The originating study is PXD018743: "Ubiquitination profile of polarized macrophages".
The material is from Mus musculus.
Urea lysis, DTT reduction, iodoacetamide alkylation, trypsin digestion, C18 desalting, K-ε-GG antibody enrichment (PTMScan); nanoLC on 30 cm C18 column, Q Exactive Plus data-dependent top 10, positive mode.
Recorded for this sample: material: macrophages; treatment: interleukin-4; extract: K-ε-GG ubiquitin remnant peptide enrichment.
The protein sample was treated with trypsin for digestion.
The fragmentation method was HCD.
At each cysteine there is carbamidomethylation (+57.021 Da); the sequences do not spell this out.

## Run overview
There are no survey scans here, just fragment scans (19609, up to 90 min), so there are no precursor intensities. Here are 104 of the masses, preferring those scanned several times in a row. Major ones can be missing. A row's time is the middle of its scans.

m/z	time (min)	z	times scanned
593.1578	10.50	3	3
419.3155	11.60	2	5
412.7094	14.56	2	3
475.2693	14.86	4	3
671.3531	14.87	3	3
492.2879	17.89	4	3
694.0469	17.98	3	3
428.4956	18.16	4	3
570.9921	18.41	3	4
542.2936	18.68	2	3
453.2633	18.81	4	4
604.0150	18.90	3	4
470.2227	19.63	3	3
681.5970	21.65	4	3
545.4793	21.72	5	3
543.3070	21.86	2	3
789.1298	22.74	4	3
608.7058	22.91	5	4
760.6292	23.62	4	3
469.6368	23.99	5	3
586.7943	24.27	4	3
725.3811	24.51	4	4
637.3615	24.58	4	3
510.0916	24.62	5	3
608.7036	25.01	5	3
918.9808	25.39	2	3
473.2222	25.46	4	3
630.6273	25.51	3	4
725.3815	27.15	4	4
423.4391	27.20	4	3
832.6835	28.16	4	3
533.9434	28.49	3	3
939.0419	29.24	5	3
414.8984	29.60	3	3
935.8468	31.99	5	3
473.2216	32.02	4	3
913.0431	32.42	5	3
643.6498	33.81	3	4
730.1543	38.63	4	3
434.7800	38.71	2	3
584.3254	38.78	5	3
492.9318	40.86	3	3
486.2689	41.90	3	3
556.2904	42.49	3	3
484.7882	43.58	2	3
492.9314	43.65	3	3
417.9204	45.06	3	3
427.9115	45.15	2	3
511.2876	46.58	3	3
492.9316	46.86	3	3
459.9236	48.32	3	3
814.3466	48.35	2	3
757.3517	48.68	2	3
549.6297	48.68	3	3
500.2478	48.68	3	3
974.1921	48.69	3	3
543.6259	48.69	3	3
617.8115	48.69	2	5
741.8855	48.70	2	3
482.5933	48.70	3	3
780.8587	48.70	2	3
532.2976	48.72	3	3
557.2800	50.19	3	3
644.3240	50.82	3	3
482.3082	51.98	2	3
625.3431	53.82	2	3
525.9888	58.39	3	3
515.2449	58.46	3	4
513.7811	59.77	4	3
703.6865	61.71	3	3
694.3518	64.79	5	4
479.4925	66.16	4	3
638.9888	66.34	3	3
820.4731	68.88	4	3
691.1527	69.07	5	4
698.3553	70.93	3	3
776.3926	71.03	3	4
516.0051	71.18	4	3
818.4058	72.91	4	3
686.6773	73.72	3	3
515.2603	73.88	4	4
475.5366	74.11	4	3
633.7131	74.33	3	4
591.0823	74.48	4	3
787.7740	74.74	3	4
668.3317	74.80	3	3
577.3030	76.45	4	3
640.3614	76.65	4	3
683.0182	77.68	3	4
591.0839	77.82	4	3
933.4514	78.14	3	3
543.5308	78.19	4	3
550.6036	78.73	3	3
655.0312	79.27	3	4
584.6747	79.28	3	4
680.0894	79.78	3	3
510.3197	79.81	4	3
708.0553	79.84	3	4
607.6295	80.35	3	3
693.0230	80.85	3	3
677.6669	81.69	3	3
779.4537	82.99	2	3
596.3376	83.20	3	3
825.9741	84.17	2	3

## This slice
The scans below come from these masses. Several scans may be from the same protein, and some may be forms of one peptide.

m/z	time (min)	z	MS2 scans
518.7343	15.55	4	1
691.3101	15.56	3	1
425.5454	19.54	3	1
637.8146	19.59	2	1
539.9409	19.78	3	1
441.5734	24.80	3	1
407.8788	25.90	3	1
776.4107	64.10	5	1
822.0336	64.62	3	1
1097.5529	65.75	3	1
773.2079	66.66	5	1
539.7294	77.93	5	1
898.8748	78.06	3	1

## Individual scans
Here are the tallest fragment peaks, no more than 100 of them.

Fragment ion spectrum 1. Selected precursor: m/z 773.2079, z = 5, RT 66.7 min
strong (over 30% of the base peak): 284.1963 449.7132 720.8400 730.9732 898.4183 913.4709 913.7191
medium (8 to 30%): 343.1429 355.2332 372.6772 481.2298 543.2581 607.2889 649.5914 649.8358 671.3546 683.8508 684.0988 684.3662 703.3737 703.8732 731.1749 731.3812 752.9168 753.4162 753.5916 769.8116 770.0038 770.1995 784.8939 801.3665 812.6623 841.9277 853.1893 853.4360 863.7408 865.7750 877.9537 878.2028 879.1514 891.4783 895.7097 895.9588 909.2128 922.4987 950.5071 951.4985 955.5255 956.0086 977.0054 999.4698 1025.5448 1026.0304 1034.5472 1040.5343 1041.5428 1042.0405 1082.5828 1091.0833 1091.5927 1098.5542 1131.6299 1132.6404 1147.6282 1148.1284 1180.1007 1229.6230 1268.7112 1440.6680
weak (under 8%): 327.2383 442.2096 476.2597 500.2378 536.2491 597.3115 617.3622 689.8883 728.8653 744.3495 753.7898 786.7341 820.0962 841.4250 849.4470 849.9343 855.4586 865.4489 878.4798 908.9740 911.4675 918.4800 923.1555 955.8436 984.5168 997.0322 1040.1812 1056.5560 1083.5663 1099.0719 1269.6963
Candidates:
* VLAAVYKALSDHHVYLEGTLLKPNMVTPGHACTQK: 0.99
Source protein: Fructose-bisphosphate aldolase A (Aldoa, P05064)
Peak annotations: 536.2491 y4; 607.2889 y5; 744.3495 y6; 372.6772 y6(2+); 801.3665 y7; 898.4183 y8; 449.7132 y8(2+); 999.4698 y9; 500.2378 y9(2+); 1098.5542 y10; 1440.6680 y13; 720.8400 y13(2+); 784.8939 y14(2+); 841.4250 y15(2+); 977.0054 y18(2+); 1041.5428 y19(2+); 786.7341 y21(3+); 865.4489 y23(3+); 284.1963 b3; 355.2332 b4; 617.3622 b6; 1131.6299 b11; 1268.7112 b12; 703.3737 b13(2+); 752.9168 b14(2+); 955.5255 b17(2+); 1034.5472 b19(2+); 1091.0833 b20(2+); 1147.6282 b21(2+); 878.4798 b24(3+); 1025.5448 b19-H2O(2+); 1026.0304 b19-NH3(2+); 1082.5828 b20-NH3(2+); 327.2383 a4; 769.8116 p-NH3(5+); 343.1429 internal-PNM; 442.2096 internal-PNMV; 543.2581 internal-PNMVT; 703.8732 b13(2+) iso1; 753.4162 b14(2+) iso1; 1042.0405 y19(2+) iso1; 1091.5927 b20(2+) iso1; 1132.6404 b11 iso1; 1148.1284 b21(2+) iso1

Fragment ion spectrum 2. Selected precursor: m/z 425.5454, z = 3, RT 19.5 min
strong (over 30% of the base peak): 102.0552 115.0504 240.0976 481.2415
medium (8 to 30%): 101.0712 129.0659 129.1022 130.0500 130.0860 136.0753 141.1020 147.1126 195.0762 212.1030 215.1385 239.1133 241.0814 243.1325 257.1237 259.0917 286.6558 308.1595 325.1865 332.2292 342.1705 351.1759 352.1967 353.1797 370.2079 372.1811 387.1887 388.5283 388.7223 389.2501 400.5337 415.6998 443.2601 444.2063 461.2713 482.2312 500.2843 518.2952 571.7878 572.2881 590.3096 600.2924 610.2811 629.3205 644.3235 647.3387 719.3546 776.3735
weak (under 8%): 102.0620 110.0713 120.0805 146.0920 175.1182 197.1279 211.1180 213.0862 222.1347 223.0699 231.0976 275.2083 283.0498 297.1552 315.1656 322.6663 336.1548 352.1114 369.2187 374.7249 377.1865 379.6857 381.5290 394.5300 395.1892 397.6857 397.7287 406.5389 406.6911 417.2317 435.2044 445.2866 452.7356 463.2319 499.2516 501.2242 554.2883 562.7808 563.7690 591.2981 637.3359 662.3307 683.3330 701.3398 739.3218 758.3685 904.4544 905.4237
Candidates:
* QQLEEEEK[+114.0429]K: 0.99
Source protein: Ceramide kinase (Cerk, Q8K4Q7)
Peak annotations: 147.1126 y1; 389.2501 y2; 518.2952 y3; 647.3387 y4; 776.3735 y5; 905.4237 y6; 257.1237 b2; 370.2079 b3; 499.2516 b4; 129.1022 y1-H2O; 130.0860 y1-NH3; 500.2843 y3-H2O; 629.3205 y4-H2O; 315.1656 y4-H2O(2+); 758.3685 y5-H2O; 379.6857 y5-H2O(2+); 444.2063 y6-H2O(2+); 239.1133 b2-H2O; 240.0976 b2-NH3; 352.1967 b3-H2O; 353.1797 b3-NH3; 481.2415 b4-H2O; 482.2312 b4-NH3; 610.2811 b5-H2O; 739.3218 b6-H2O; 101.0712 a1; 102.0552 Imm-E

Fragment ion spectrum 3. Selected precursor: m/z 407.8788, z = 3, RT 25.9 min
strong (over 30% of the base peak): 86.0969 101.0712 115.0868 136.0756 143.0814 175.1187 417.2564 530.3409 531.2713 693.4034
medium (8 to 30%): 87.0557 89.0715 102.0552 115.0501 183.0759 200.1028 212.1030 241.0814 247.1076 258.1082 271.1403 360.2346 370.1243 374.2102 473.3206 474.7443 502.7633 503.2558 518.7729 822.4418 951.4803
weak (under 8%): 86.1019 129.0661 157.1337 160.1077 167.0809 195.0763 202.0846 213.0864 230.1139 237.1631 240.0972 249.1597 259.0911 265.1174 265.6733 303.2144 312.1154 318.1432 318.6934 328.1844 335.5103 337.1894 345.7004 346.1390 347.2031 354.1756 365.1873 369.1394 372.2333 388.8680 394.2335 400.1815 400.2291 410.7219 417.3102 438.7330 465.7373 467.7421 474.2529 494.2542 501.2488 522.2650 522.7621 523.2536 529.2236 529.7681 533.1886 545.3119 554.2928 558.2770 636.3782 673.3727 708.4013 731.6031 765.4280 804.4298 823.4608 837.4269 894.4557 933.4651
Candidates:
* AAQEEYIK[+114.0429]R: 0.99
Source protein: Fructose-bisphosphate aldolase A (Aldoa, P05064)
Peak annotations: 175.1187 y1; 417.2564 y2; 530.3409 y3; 265.6733 y3(2+); 693.4034 y4; 347.2031 y4(2+); 822.4418 y5; 951.4803 y6; 143.0814 b2; 271.1403 b3; 400.1815 b4; 529.2236 b5; 400.2291 y2-NH3; 804.4298 y5-H2O; 531.2713 y7-H2O(2+); 115.0868 a2; 200.1028 internal-AQ; 230.1139 internal-QE-CO; 240.0972 internal-QE-H2O; 241.0814 internal-EE-H2O; 258.1082 internal-QE; 259.0911 internal-EE; 86.0969 Imm-L/I; 101.0712 Imm-Q; 102.0552 Imm-E; 136.0756 Imm-Y

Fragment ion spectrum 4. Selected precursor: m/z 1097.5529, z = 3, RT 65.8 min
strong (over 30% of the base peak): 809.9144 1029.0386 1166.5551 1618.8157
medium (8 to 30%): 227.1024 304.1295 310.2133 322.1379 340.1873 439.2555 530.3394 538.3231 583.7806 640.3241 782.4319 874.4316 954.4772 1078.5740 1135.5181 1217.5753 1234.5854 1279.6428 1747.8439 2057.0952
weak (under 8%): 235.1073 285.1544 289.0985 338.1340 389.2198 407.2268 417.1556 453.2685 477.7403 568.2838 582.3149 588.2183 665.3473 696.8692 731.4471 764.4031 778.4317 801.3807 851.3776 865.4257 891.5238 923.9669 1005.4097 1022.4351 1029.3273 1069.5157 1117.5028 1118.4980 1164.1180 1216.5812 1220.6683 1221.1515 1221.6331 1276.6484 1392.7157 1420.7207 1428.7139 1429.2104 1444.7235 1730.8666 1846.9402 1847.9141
Candidates:
* YASICQQNGIVPIVEPEILPDGDHDLK[+114.0429]R: 0.99
Source protein: Fructose-bisphosphate aldolase A (Aldoa, P05064) (or a close relative)
Peak annotations: 530.3394 y3; 782.4319 y5; 954.4772 y7; 477.7403 y7(2+); 1069.5157 y8; 1166.5551 y9; 583.7806 y9(2+); 1279.6428 y10; 640.3241 y10(2+); 1392.7157 y11; 696.8692 y11(2+); 1618.8157 y13; 809.9144 y13(2+); 1747.8439 y14; 874.4316 y14(2+); 1846.9402 y15; 923.9669 y15(2+); 2057.0952 y17; 1029.0386 y17(2+); 1078.5740 y18(2+); 1428.7139 y24(2+); 235.1073 b2; 322.1379 b3; 851.3776 b7; 1022.4351 b9; 1135.5181 b10; 1234.5854 b11; 1444.7235 b13; 764.4031 y5-H2O; 865.4257 y14-H2O(2+); 304.1295 b3-H2O; 1005.4097 b9-NH3; 1117.5028 b10-H2O; 1118.4980 b10-NH3; 1216.5812 b11-H2O; 1217.5753 b11-NH3; 1429.2104 b26-NH3(2+); 227.1024 internal-EP; 285.1544 internal-NGI; 289.0985 internal-CQ; 310.2133 internal-IVP; 340.1873 internal-PEI; 417.1556 internal-CQQ; 439.2555 internal-PIVE; 453.2685 internal-PEIL; 665.3473 internal-PIVEPE

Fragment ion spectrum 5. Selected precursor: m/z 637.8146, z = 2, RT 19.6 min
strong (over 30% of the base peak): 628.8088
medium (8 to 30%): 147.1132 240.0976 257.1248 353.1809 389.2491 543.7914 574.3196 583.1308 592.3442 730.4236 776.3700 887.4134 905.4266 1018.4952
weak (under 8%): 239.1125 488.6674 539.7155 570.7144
The same neutral mass as scan 2, at another charge and at about the same time. Shared peaks include scan 2's b2, y1, y2, y5 and y6.
Candidates:
* QQLEEEEK[+114.0429]K: 0.98
Source protein: Ceramide kinase (Cerk, Q8K4Q7)
Peak annotations: 147.1132 y1; 389.2491 y2; 776.3700 y5; 905.4266 y6; 1018.4952 y7; 257.1248 b2; 887.4134 y6-H2O; 239.1125 b2-H2O; 240.0976 b2-NH3; 353.1809 b3-NH3; 628.8088 p-H2O(2+)

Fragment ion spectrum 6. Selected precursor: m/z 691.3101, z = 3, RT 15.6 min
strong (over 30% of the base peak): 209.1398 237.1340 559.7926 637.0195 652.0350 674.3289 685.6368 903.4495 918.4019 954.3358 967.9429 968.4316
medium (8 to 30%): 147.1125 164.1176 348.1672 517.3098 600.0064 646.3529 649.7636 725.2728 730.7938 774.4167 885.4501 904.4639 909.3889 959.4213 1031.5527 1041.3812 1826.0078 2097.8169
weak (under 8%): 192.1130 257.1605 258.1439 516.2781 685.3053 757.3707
Candidates:
* HVEDEDNDSKEQEK[+114.0429]QK: 0.99
Source protein: Ceramide kinase (Cerk, Q8K4Q7)
Peak annotations: 147.1125 y1; 517.3098 y3; 646.3529 y4; 774.4167 y5; 903.4495 y6; 1031.5527 y7; 516.2781 y7(2+); 559.7926 y8(2+); 674.3289 y10(2+); 918.4019 y14(2+); 967.9429 y15(2+); 237.1340 b2; 725.2728 b6; 954.3358 b8; 1041.3812 b9; 649.7636 b11(2+); 257.1605 y2-H2O; 258.1439 y2-NH3; 757.3707 y5-NH3; 885.4501 y6-H2O; 909.3889 y14-H2O(2+); 959.4213 y15-NH3(2+); 348.1672 b3-H2O; 209.1398 a2; 685.3053 p-H2O(3+); 685.6368 p-NH3(3+)

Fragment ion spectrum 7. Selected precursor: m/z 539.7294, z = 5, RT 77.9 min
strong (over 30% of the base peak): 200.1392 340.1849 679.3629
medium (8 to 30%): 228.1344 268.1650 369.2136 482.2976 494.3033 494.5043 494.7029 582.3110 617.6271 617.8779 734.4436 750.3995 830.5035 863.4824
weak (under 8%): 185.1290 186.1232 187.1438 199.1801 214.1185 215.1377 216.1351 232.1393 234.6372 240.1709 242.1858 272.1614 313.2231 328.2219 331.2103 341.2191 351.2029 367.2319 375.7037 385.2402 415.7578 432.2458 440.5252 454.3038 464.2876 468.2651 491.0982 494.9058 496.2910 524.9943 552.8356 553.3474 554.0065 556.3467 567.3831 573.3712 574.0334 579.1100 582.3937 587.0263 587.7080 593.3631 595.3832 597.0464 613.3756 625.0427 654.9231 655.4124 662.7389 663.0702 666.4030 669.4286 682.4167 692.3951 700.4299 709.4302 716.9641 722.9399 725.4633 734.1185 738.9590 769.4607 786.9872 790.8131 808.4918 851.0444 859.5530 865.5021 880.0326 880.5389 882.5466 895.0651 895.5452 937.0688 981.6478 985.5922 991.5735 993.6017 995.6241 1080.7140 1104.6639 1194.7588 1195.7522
Candidates:
* NIPGITLLNVSKLNILKLAPGGHVGR: 0.99
Source protein: Large ribosomal subunit protein uL4 (Rpl4, Q9D8E6)
Peak annotations: 232.1393 y2; 331.2103 y3; 468.2651 y4; 234.6372 y4(2+); 582.3110 y6; 679.3629 y7; 340.1849 y7(2+); 750.3995 y8; 375.7037 y8(2+); 863.4824 y9; 432.2458 y9(2+); 991.5735 y10; 496.2910 y10(2+); 1104.6639 y11; 552.8356 y11(2+); 666.4030 y13(2+); 722.9399 y14(2+); 482.2976 y14(3+); 786.9872 y15(2+); 524.9943 y15(3+); 830.5035 y16(2+); 554.0065 y16(3+); 880.0326 y17(2+); 587.0263 y17(3+); 937.0688 y18(2+); 625.0427 y18(3+); 993.6017 y19(2+); 662.7389 y19(3+); 700.4299 y20(3+); 734.1185 y21(3+); 790.8131 y23(3+); 494.3033 y24(5+); 228.1344 b2; 709.4302 b7; 682.4167 b13(2+); 692.3951 b7-NH3; 200.1392 a2; 185.1290 internal-LA; 186.1232 internal-NV-CO; 187.1438 internal-IT-CO; 214.1185 internal-NV; 215.1377 internal-IT; 216.1351 internal-SK; 242.1858 internal-KL; 268.1650 internal-IPG; 272.1614 internal-GIT; 313.2231 internal-KLA; 328.2219 internal-ITL; 341.2191 internal-LLN; 369.2136 internal-PGIT; 454.3038 internal-LNIL; 595.3832 internal-PGITLL; 494.5043 y24(5+) iso1; 494.7029 y24(5+) iso2; 494.9058 y24(5+) iso3; 663.0702 y19(3+) iso1; 880.5389 y17(2+) iso1

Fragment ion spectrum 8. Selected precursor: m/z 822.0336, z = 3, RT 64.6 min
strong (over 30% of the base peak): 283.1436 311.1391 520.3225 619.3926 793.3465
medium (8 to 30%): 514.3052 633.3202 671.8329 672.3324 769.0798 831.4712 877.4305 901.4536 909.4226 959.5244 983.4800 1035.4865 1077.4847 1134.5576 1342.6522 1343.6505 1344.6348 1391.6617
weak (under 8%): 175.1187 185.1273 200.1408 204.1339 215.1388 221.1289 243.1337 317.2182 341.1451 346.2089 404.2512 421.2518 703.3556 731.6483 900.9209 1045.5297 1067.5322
Candidates:
* YFFGENWEEQVK[+114.0429]CSEAAQK: 0.90
Source protein: Heme oxygenase 2 (Hmox2, O70252)
Peak annotations: 346.2089 y3; 633.3202 y6; 793.3465 y7; 1035.4865 y8; 1134.5576 y9; 1391.6617 y11; 1077.4847 y17(2+); 311.1391 b2; 283.1436 a2

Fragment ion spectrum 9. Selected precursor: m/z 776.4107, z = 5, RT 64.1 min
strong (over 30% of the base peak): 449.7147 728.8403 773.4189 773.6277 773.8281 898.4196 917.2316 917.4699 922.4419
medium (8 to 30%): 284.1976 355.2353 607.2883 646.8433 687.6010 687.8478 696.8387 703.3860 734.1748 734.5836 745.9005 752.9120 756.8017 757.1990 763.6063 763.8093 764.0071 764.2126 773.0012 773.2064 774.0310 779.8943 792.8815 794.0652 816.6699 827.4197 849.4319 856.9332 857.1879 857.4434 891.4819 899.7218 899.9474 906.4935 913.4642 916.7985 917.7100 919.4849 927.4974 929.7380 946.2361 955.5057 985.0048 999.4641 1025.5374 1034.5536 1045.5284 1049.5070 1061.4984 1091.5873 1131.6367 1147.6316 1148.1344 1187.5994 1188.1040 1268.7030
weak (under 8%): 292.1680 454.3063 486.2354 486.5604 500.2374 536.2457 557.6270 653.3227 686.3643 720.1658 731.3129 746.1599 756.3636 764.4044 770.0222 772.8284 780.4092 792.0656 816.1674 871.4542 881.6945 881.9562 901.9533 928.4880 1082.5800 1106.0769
Compared with scan 1, the neutral mass is about 16.01 Da heavier. The peaks in common include scan 1's b19(2+), b21(2+), y4, y5, y8, y8(2+), y9 and y9(2+). Shifted by that mass, divided by the ion's charge: scan 1's y13(2+) to 728.8403, y15(2+) to 849.4319, y18(2+) to 985.0048, y21(3+) to 792.0656.
Candidates:
* VLAAVYKALSDHHVYLEGTLLKPNM[+15.9949]VTPGHACTQK: 0.99
Source protein: Fructose-bisphosphate aldolase A (Aldoa, P05064)
Peak annotations: 536.2457 y4; 607.2883 y5; 898.4196 y8; 449.7147 y8(2+); 999.4641 y9; 500.2374 y9(2+); 728.8403 y13(2+); 486.2354 y13(3+); 792.8815 y14(2+); 849.4319 y15(2+); 985.0048 y18(2+); 1049.5070 y19(2+); 1106.0769 y20(2+); 1187.5994 y21(2+); 792.0656 y21(3+); 284.1976 b3; 355.2353 b4; 454.3063 b5; 1131.6367 b11; 1268.7030 b12; 703.3860 b13(2+); 752.9120 b14(2+); 955.5057 b17(2+); 1034.5536 b19(2+); 1147.6316 b21(2+); 927.4974 b25(3+); 696.8387 y13-CH4SO(2+); 1025.5374 b19-H2O(2+); 1082.5800 b20-NH3(2+); 763.6063 p-CH4SO(5+); 773.0012 p-NH3(5+); 763.8093 p-CH4SO(5+) iso1; 764.0071 p-CH4SO(5+) iso2; 764.2126 p-CH4SO(5+) iso3; 773.2064 p-NH3(5+) iso1; 1148.1344 b21(2+) iso1; 1188.1040 y21(2+) iso1

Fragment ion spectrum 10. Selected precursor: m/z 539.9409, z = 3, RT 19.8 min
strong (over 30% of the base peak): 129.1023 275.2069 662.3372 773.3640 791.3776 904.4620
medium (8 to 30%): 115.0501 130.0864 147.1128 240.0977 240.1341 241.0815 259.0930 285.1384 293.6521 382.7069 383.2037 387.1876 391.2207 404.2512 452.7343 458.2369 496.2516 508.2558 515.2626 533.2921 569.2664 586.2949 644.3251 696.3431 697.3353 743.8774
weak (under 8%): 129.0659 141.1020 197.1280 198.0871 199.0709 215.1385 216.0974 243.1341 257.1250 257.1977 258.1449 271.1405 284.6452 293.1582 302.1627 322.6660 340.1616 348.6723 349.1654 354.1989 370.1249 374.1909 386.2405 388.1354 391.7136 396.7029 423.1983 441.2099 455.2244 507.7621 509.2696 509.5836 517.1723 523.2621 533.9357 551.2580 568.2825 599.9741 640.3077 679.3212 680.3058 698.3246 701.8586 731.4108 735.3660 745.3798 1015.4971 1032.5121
Candidates:
* QSK[+114.0429]QQLEEEEKK: 0.99
Source protein: Ceramide kinase (Cerk, Q8K4Q7)
Peak annotations: 147.1128 y1; 275.2069 y2; 404.2512 y3; 533.2921 y4; 662.3372 y5; 791.3776 y6; 904.4620 y7; 452.7343 y7(2+); 1032.5121 y8; 701.8586 y10(2+); 745.3798 y11(2+); 216.0974 b2; 458.2369 b3; 586.2949 b4; 293.6521 b4(2+); 129.1023 y1-H2O; 130.0864 y1-NH3; 257.1977 y2-H2O; 386.2405 y3-H2O; 258.1449 y4-H2O(2+); 644.3251 y5-H2O; 322.6660 y5-H2O(2+); 773.3640 y6-H2O; 387.1876 y6-H2O(2+); 1015.4971 y8-NH3; 507.7621 y8-H2O(2+); 508.2558 y8-NH3(2+); 198.0871 b2-H2O; 199.0709 b2-NH3; 441.2099 b3-NH3; 568.2825 b4-H2O; 569.2664 b4-NH3; 284.6452 b4-H2O(2+); 285.1384 b4-NH3(2+); 696.3431 b5-H2O; 697.3353 b5-NH3; 348.6723 b5-H2O(2+); 349.1654 b5-NH3(2+); 533.9357 p-H2O(3+); 215.1385 internal-LE-CO; 241.0815 internal-EE-H2O; 243.1341 internal-LE; 257.1250 internal-QQ; 259.0930 internal-EE; 370.1249 internal-EEE-H2O; 388.1354 internal-EEE

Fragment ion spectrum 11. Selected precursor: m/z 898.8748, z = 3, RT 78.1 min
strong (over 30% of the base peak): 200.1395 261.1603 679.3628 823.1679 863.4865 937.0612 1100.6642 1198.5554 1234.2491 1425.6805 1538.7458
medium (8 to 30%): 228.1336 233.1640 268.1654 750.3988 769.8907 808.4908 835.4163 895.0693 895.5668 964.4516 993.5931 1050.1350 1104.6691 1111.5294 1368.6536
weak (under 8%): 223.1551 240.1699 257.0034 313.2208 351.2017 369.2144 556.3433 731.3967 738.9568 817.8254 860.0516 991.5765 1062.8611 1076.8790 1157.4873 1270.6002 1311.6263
Same neutral mass as scan 7, at another charge and at about the same time. Recurring here: that scan's b2, y7, y8, y9, y10, y11, y18(2+) and y19(2+).
Candidates:
* NIPGITLLNVSKLNILKLAPGGHVGR: 0.90
Source protein: Large ribosomal subunit protein uL4 (Rpl4, Q9D8E6)
Peak annotations: 679.3628 y7; 750.3988 y8; 863.4865 y9; 991.5765 y10; 1104.6691 y11; 937.0612 y18(2+); 993.5931 y19(2+); 1050.1350 y20(2+); 1100.6642 y21(2+); 1234.2491 y24(2+); 823.1679 y24(3+); 228.1336 b2; 200.1395 a2; 268.1654 internal-IPG; 313.2208 internal-KLA; 369.2144 internal-PGIT

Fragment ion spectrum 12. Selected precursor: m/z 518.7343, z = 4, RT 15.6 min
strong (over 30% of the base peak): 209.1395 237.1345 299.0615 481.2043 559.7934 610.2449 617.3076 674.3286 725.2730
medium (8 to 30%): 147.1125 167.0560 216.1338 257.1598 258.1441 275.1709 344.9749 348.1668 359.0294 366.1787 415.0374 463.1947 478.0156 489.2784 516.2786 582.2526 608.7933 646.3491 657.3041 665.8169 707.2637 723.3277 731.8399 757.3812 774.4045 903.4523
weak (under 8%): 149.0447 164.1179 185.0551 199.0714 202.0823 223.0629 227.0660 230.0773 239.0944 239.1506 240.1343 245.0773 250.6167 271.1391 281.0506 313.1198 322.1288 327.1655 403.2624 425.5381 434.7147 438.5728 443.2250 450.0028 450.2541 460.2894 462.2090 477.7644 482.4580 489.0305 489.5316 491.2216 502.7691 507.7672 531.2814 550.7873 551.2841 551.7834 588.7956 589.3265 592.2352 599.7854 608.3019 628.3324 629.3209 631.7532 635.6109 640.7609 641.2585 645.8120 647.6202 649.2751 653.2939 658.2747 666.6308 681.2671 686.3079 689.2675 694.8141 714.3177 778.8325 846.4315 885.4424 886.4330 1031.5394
The same neutral mass as scan 6, in a different charge state and at about the same time. Shared peaks include that scan's y1, y4, y5, y6, y7, y7(2+), y8(2+) and y10(2+).
Candidates:
* HVEDEDNDSKEQEK[+114.0429]QK: 0.99
Source protein: Ceramide kinase (Cerk, Q8K4Q7)
Peak annotations: 147.1125 y1; 275.1709 y2; 646.3491 y4; 774.4045 y5; 903.4523 y6; 1031.5394 y7; 516.2786 y7(2+); 559.7934 y8(2+); 617.3076 y9(2+); 674.3286 y10(2+); 731.8399 y11(2+); 237.1345 b2; 366.1787 b3; 481.2043 b4; 610.2449 b5; 725.2730 b6; 257.1598 y2-H2O; 258.1441 y2-NH3; 629.3209 y4-NH3; 757.3812 y5-NH3; 885.4424 y6-H2O; 886.4330 y6-NH3; 443.2250 y6-H2O(2+); 507.7672 y7-NH3(2+); 550.7873 y8-H2O(2+); 551.2841 y8-NH3(2+); 608.3019 y9-H2O(2+); 608.7933 y9-NH3(2+); 665.8169 y10-NH3(2+); 723.3277 y11-NH3(2+); 348.1668 b3-H2O; 463.1947 b4-H2O; 592.2352 b5-H2O; 707.2637 b6-H2O; 640.7609 b11-H2O(2+); 209.1395 a2; 582.2526 a5; 202.0823 internal-DN-CO; 216.1338 internal-SK; 227.0660 internal-ED-H2O; 230.0773 internal-DN; 245.0773 internal-ED; 641.2585 b11-H2O(2+) iso1

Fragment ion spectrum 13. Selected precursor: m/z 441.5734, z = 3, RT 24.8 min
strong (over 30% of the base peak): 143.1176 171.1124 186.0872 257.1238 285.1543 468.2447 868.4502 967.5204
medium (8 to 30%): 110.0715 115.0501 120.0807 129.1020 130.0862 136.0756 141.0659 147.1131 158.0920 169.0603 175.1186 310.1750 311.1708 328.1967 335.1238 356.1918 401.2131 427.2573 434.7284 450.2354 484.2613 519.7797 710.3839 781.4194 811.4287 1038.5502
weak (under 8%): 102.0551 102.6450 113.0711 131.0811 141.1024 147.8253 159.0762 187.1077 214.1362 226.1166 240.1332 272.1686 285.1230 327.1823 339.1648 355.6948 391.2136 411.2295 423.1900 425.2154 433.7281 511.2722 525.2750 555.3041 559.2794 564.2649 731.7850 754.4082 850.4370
Candidates:
* VANAVSAK[+114.0429]GTYK: 0.99
Source protein: Caspase-9 (Casp9, Q8C3Q9)
Peak annotations: 147.1131 y1; 310.1750 y2; 468.2447 y4; 710.3839 y5; 355.6948 y5(2+); 781.4194 y6; 391.2136 y6(2+); 868.4502 y7; 434.7284 y7(2+); 967.5204 y8; 484.2613 y8(2+); 1038.5502 y9; 519.7797 y9(2+); 171.1124 b2; 285.1543 b3; 356.1918 b4; 129.1020 y1-H2O; 130.0862 y1-NH3; 450.2354 y4-H2O; 226.1166 y4-NH3(2+); 850.4370 y7-H2O; 511.2722 y9-NH3(2+); 339.1648 b4-NH3; 143.1176 a2; 328.1967 a4; 131.0811 internal-SA-CO; 141.0659 internal-SA-H2O; 158.0920 internal-AN-CO; 159.0762 internal-SA; 186.0872 internal-AN; 187.1077 internal-VS; 257.1238 internal-ANA; 401.2131 internal-SAK[+114.0429]; 136.0756 Imm-Y

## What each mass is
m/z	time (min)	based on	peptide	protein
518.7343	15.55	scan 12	HVEDEDNDSKEQEK[+114.0429]QK	Cerk
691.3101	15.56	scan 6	HVEDEDNDSKEQEK[+114.0429]QK	Cerk
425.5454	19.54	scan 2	QQLEEEEK[+114.0429]K	Cerk
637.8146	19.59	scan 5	QQLEEEEK[+114.0429]K	Cerk
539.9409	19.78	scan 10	QSK[+114.0429]QQLEEEEKK	Cerk
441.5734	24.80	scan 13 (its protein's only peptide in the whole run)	VANAVSAK[+114.0429]GTYK	Casp9 (rests on one peptide)
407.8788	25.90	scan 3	AAQEEYIK[+114.0429]R	Aldoa
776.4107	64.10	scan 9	VLAAVYKALSDHHVYLEGTLLKPNM[+15.9949]VTPGHACTQK	Aldoa
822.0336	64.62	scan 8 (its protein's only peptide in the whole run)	YFFGENWEEQVK[+114.0429]CSEAAQK	Hmox2 (rests on one peptide)
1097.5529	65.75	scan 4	YASICQQNGIVPIVEPEILPDGDHDLK[+114.0429]R	Aldoa (or a close relative)
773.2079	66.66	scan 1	VLAAVYKALSDHHVYLEGTLLKPNMVTPGHACTQK	Aldoa
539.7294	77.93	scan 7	NIPGITLLNVSKLNILKLAPGGHVGR	Rpl4
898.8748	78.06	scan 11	NIPGITLLNVSKLNILKLAPGGHVGR	Rpl4

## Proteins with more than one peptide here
- Scans 1, 3, 4 and 9: 3 peptides of Fructose-bisphosphate aldolase A (Aldoa, P05064). These scans cover residues 174-201, 209-243 and 323-331 of its 364 residues. 1 of the peptides could also come from a close relative.
- Scans 2, 5, 6, 10 and 12: 3 peptides of Ceramide kinase (Cerk, Q8K4Q7). These scans cover residues 356-367 and 464-479 of its 531 residues.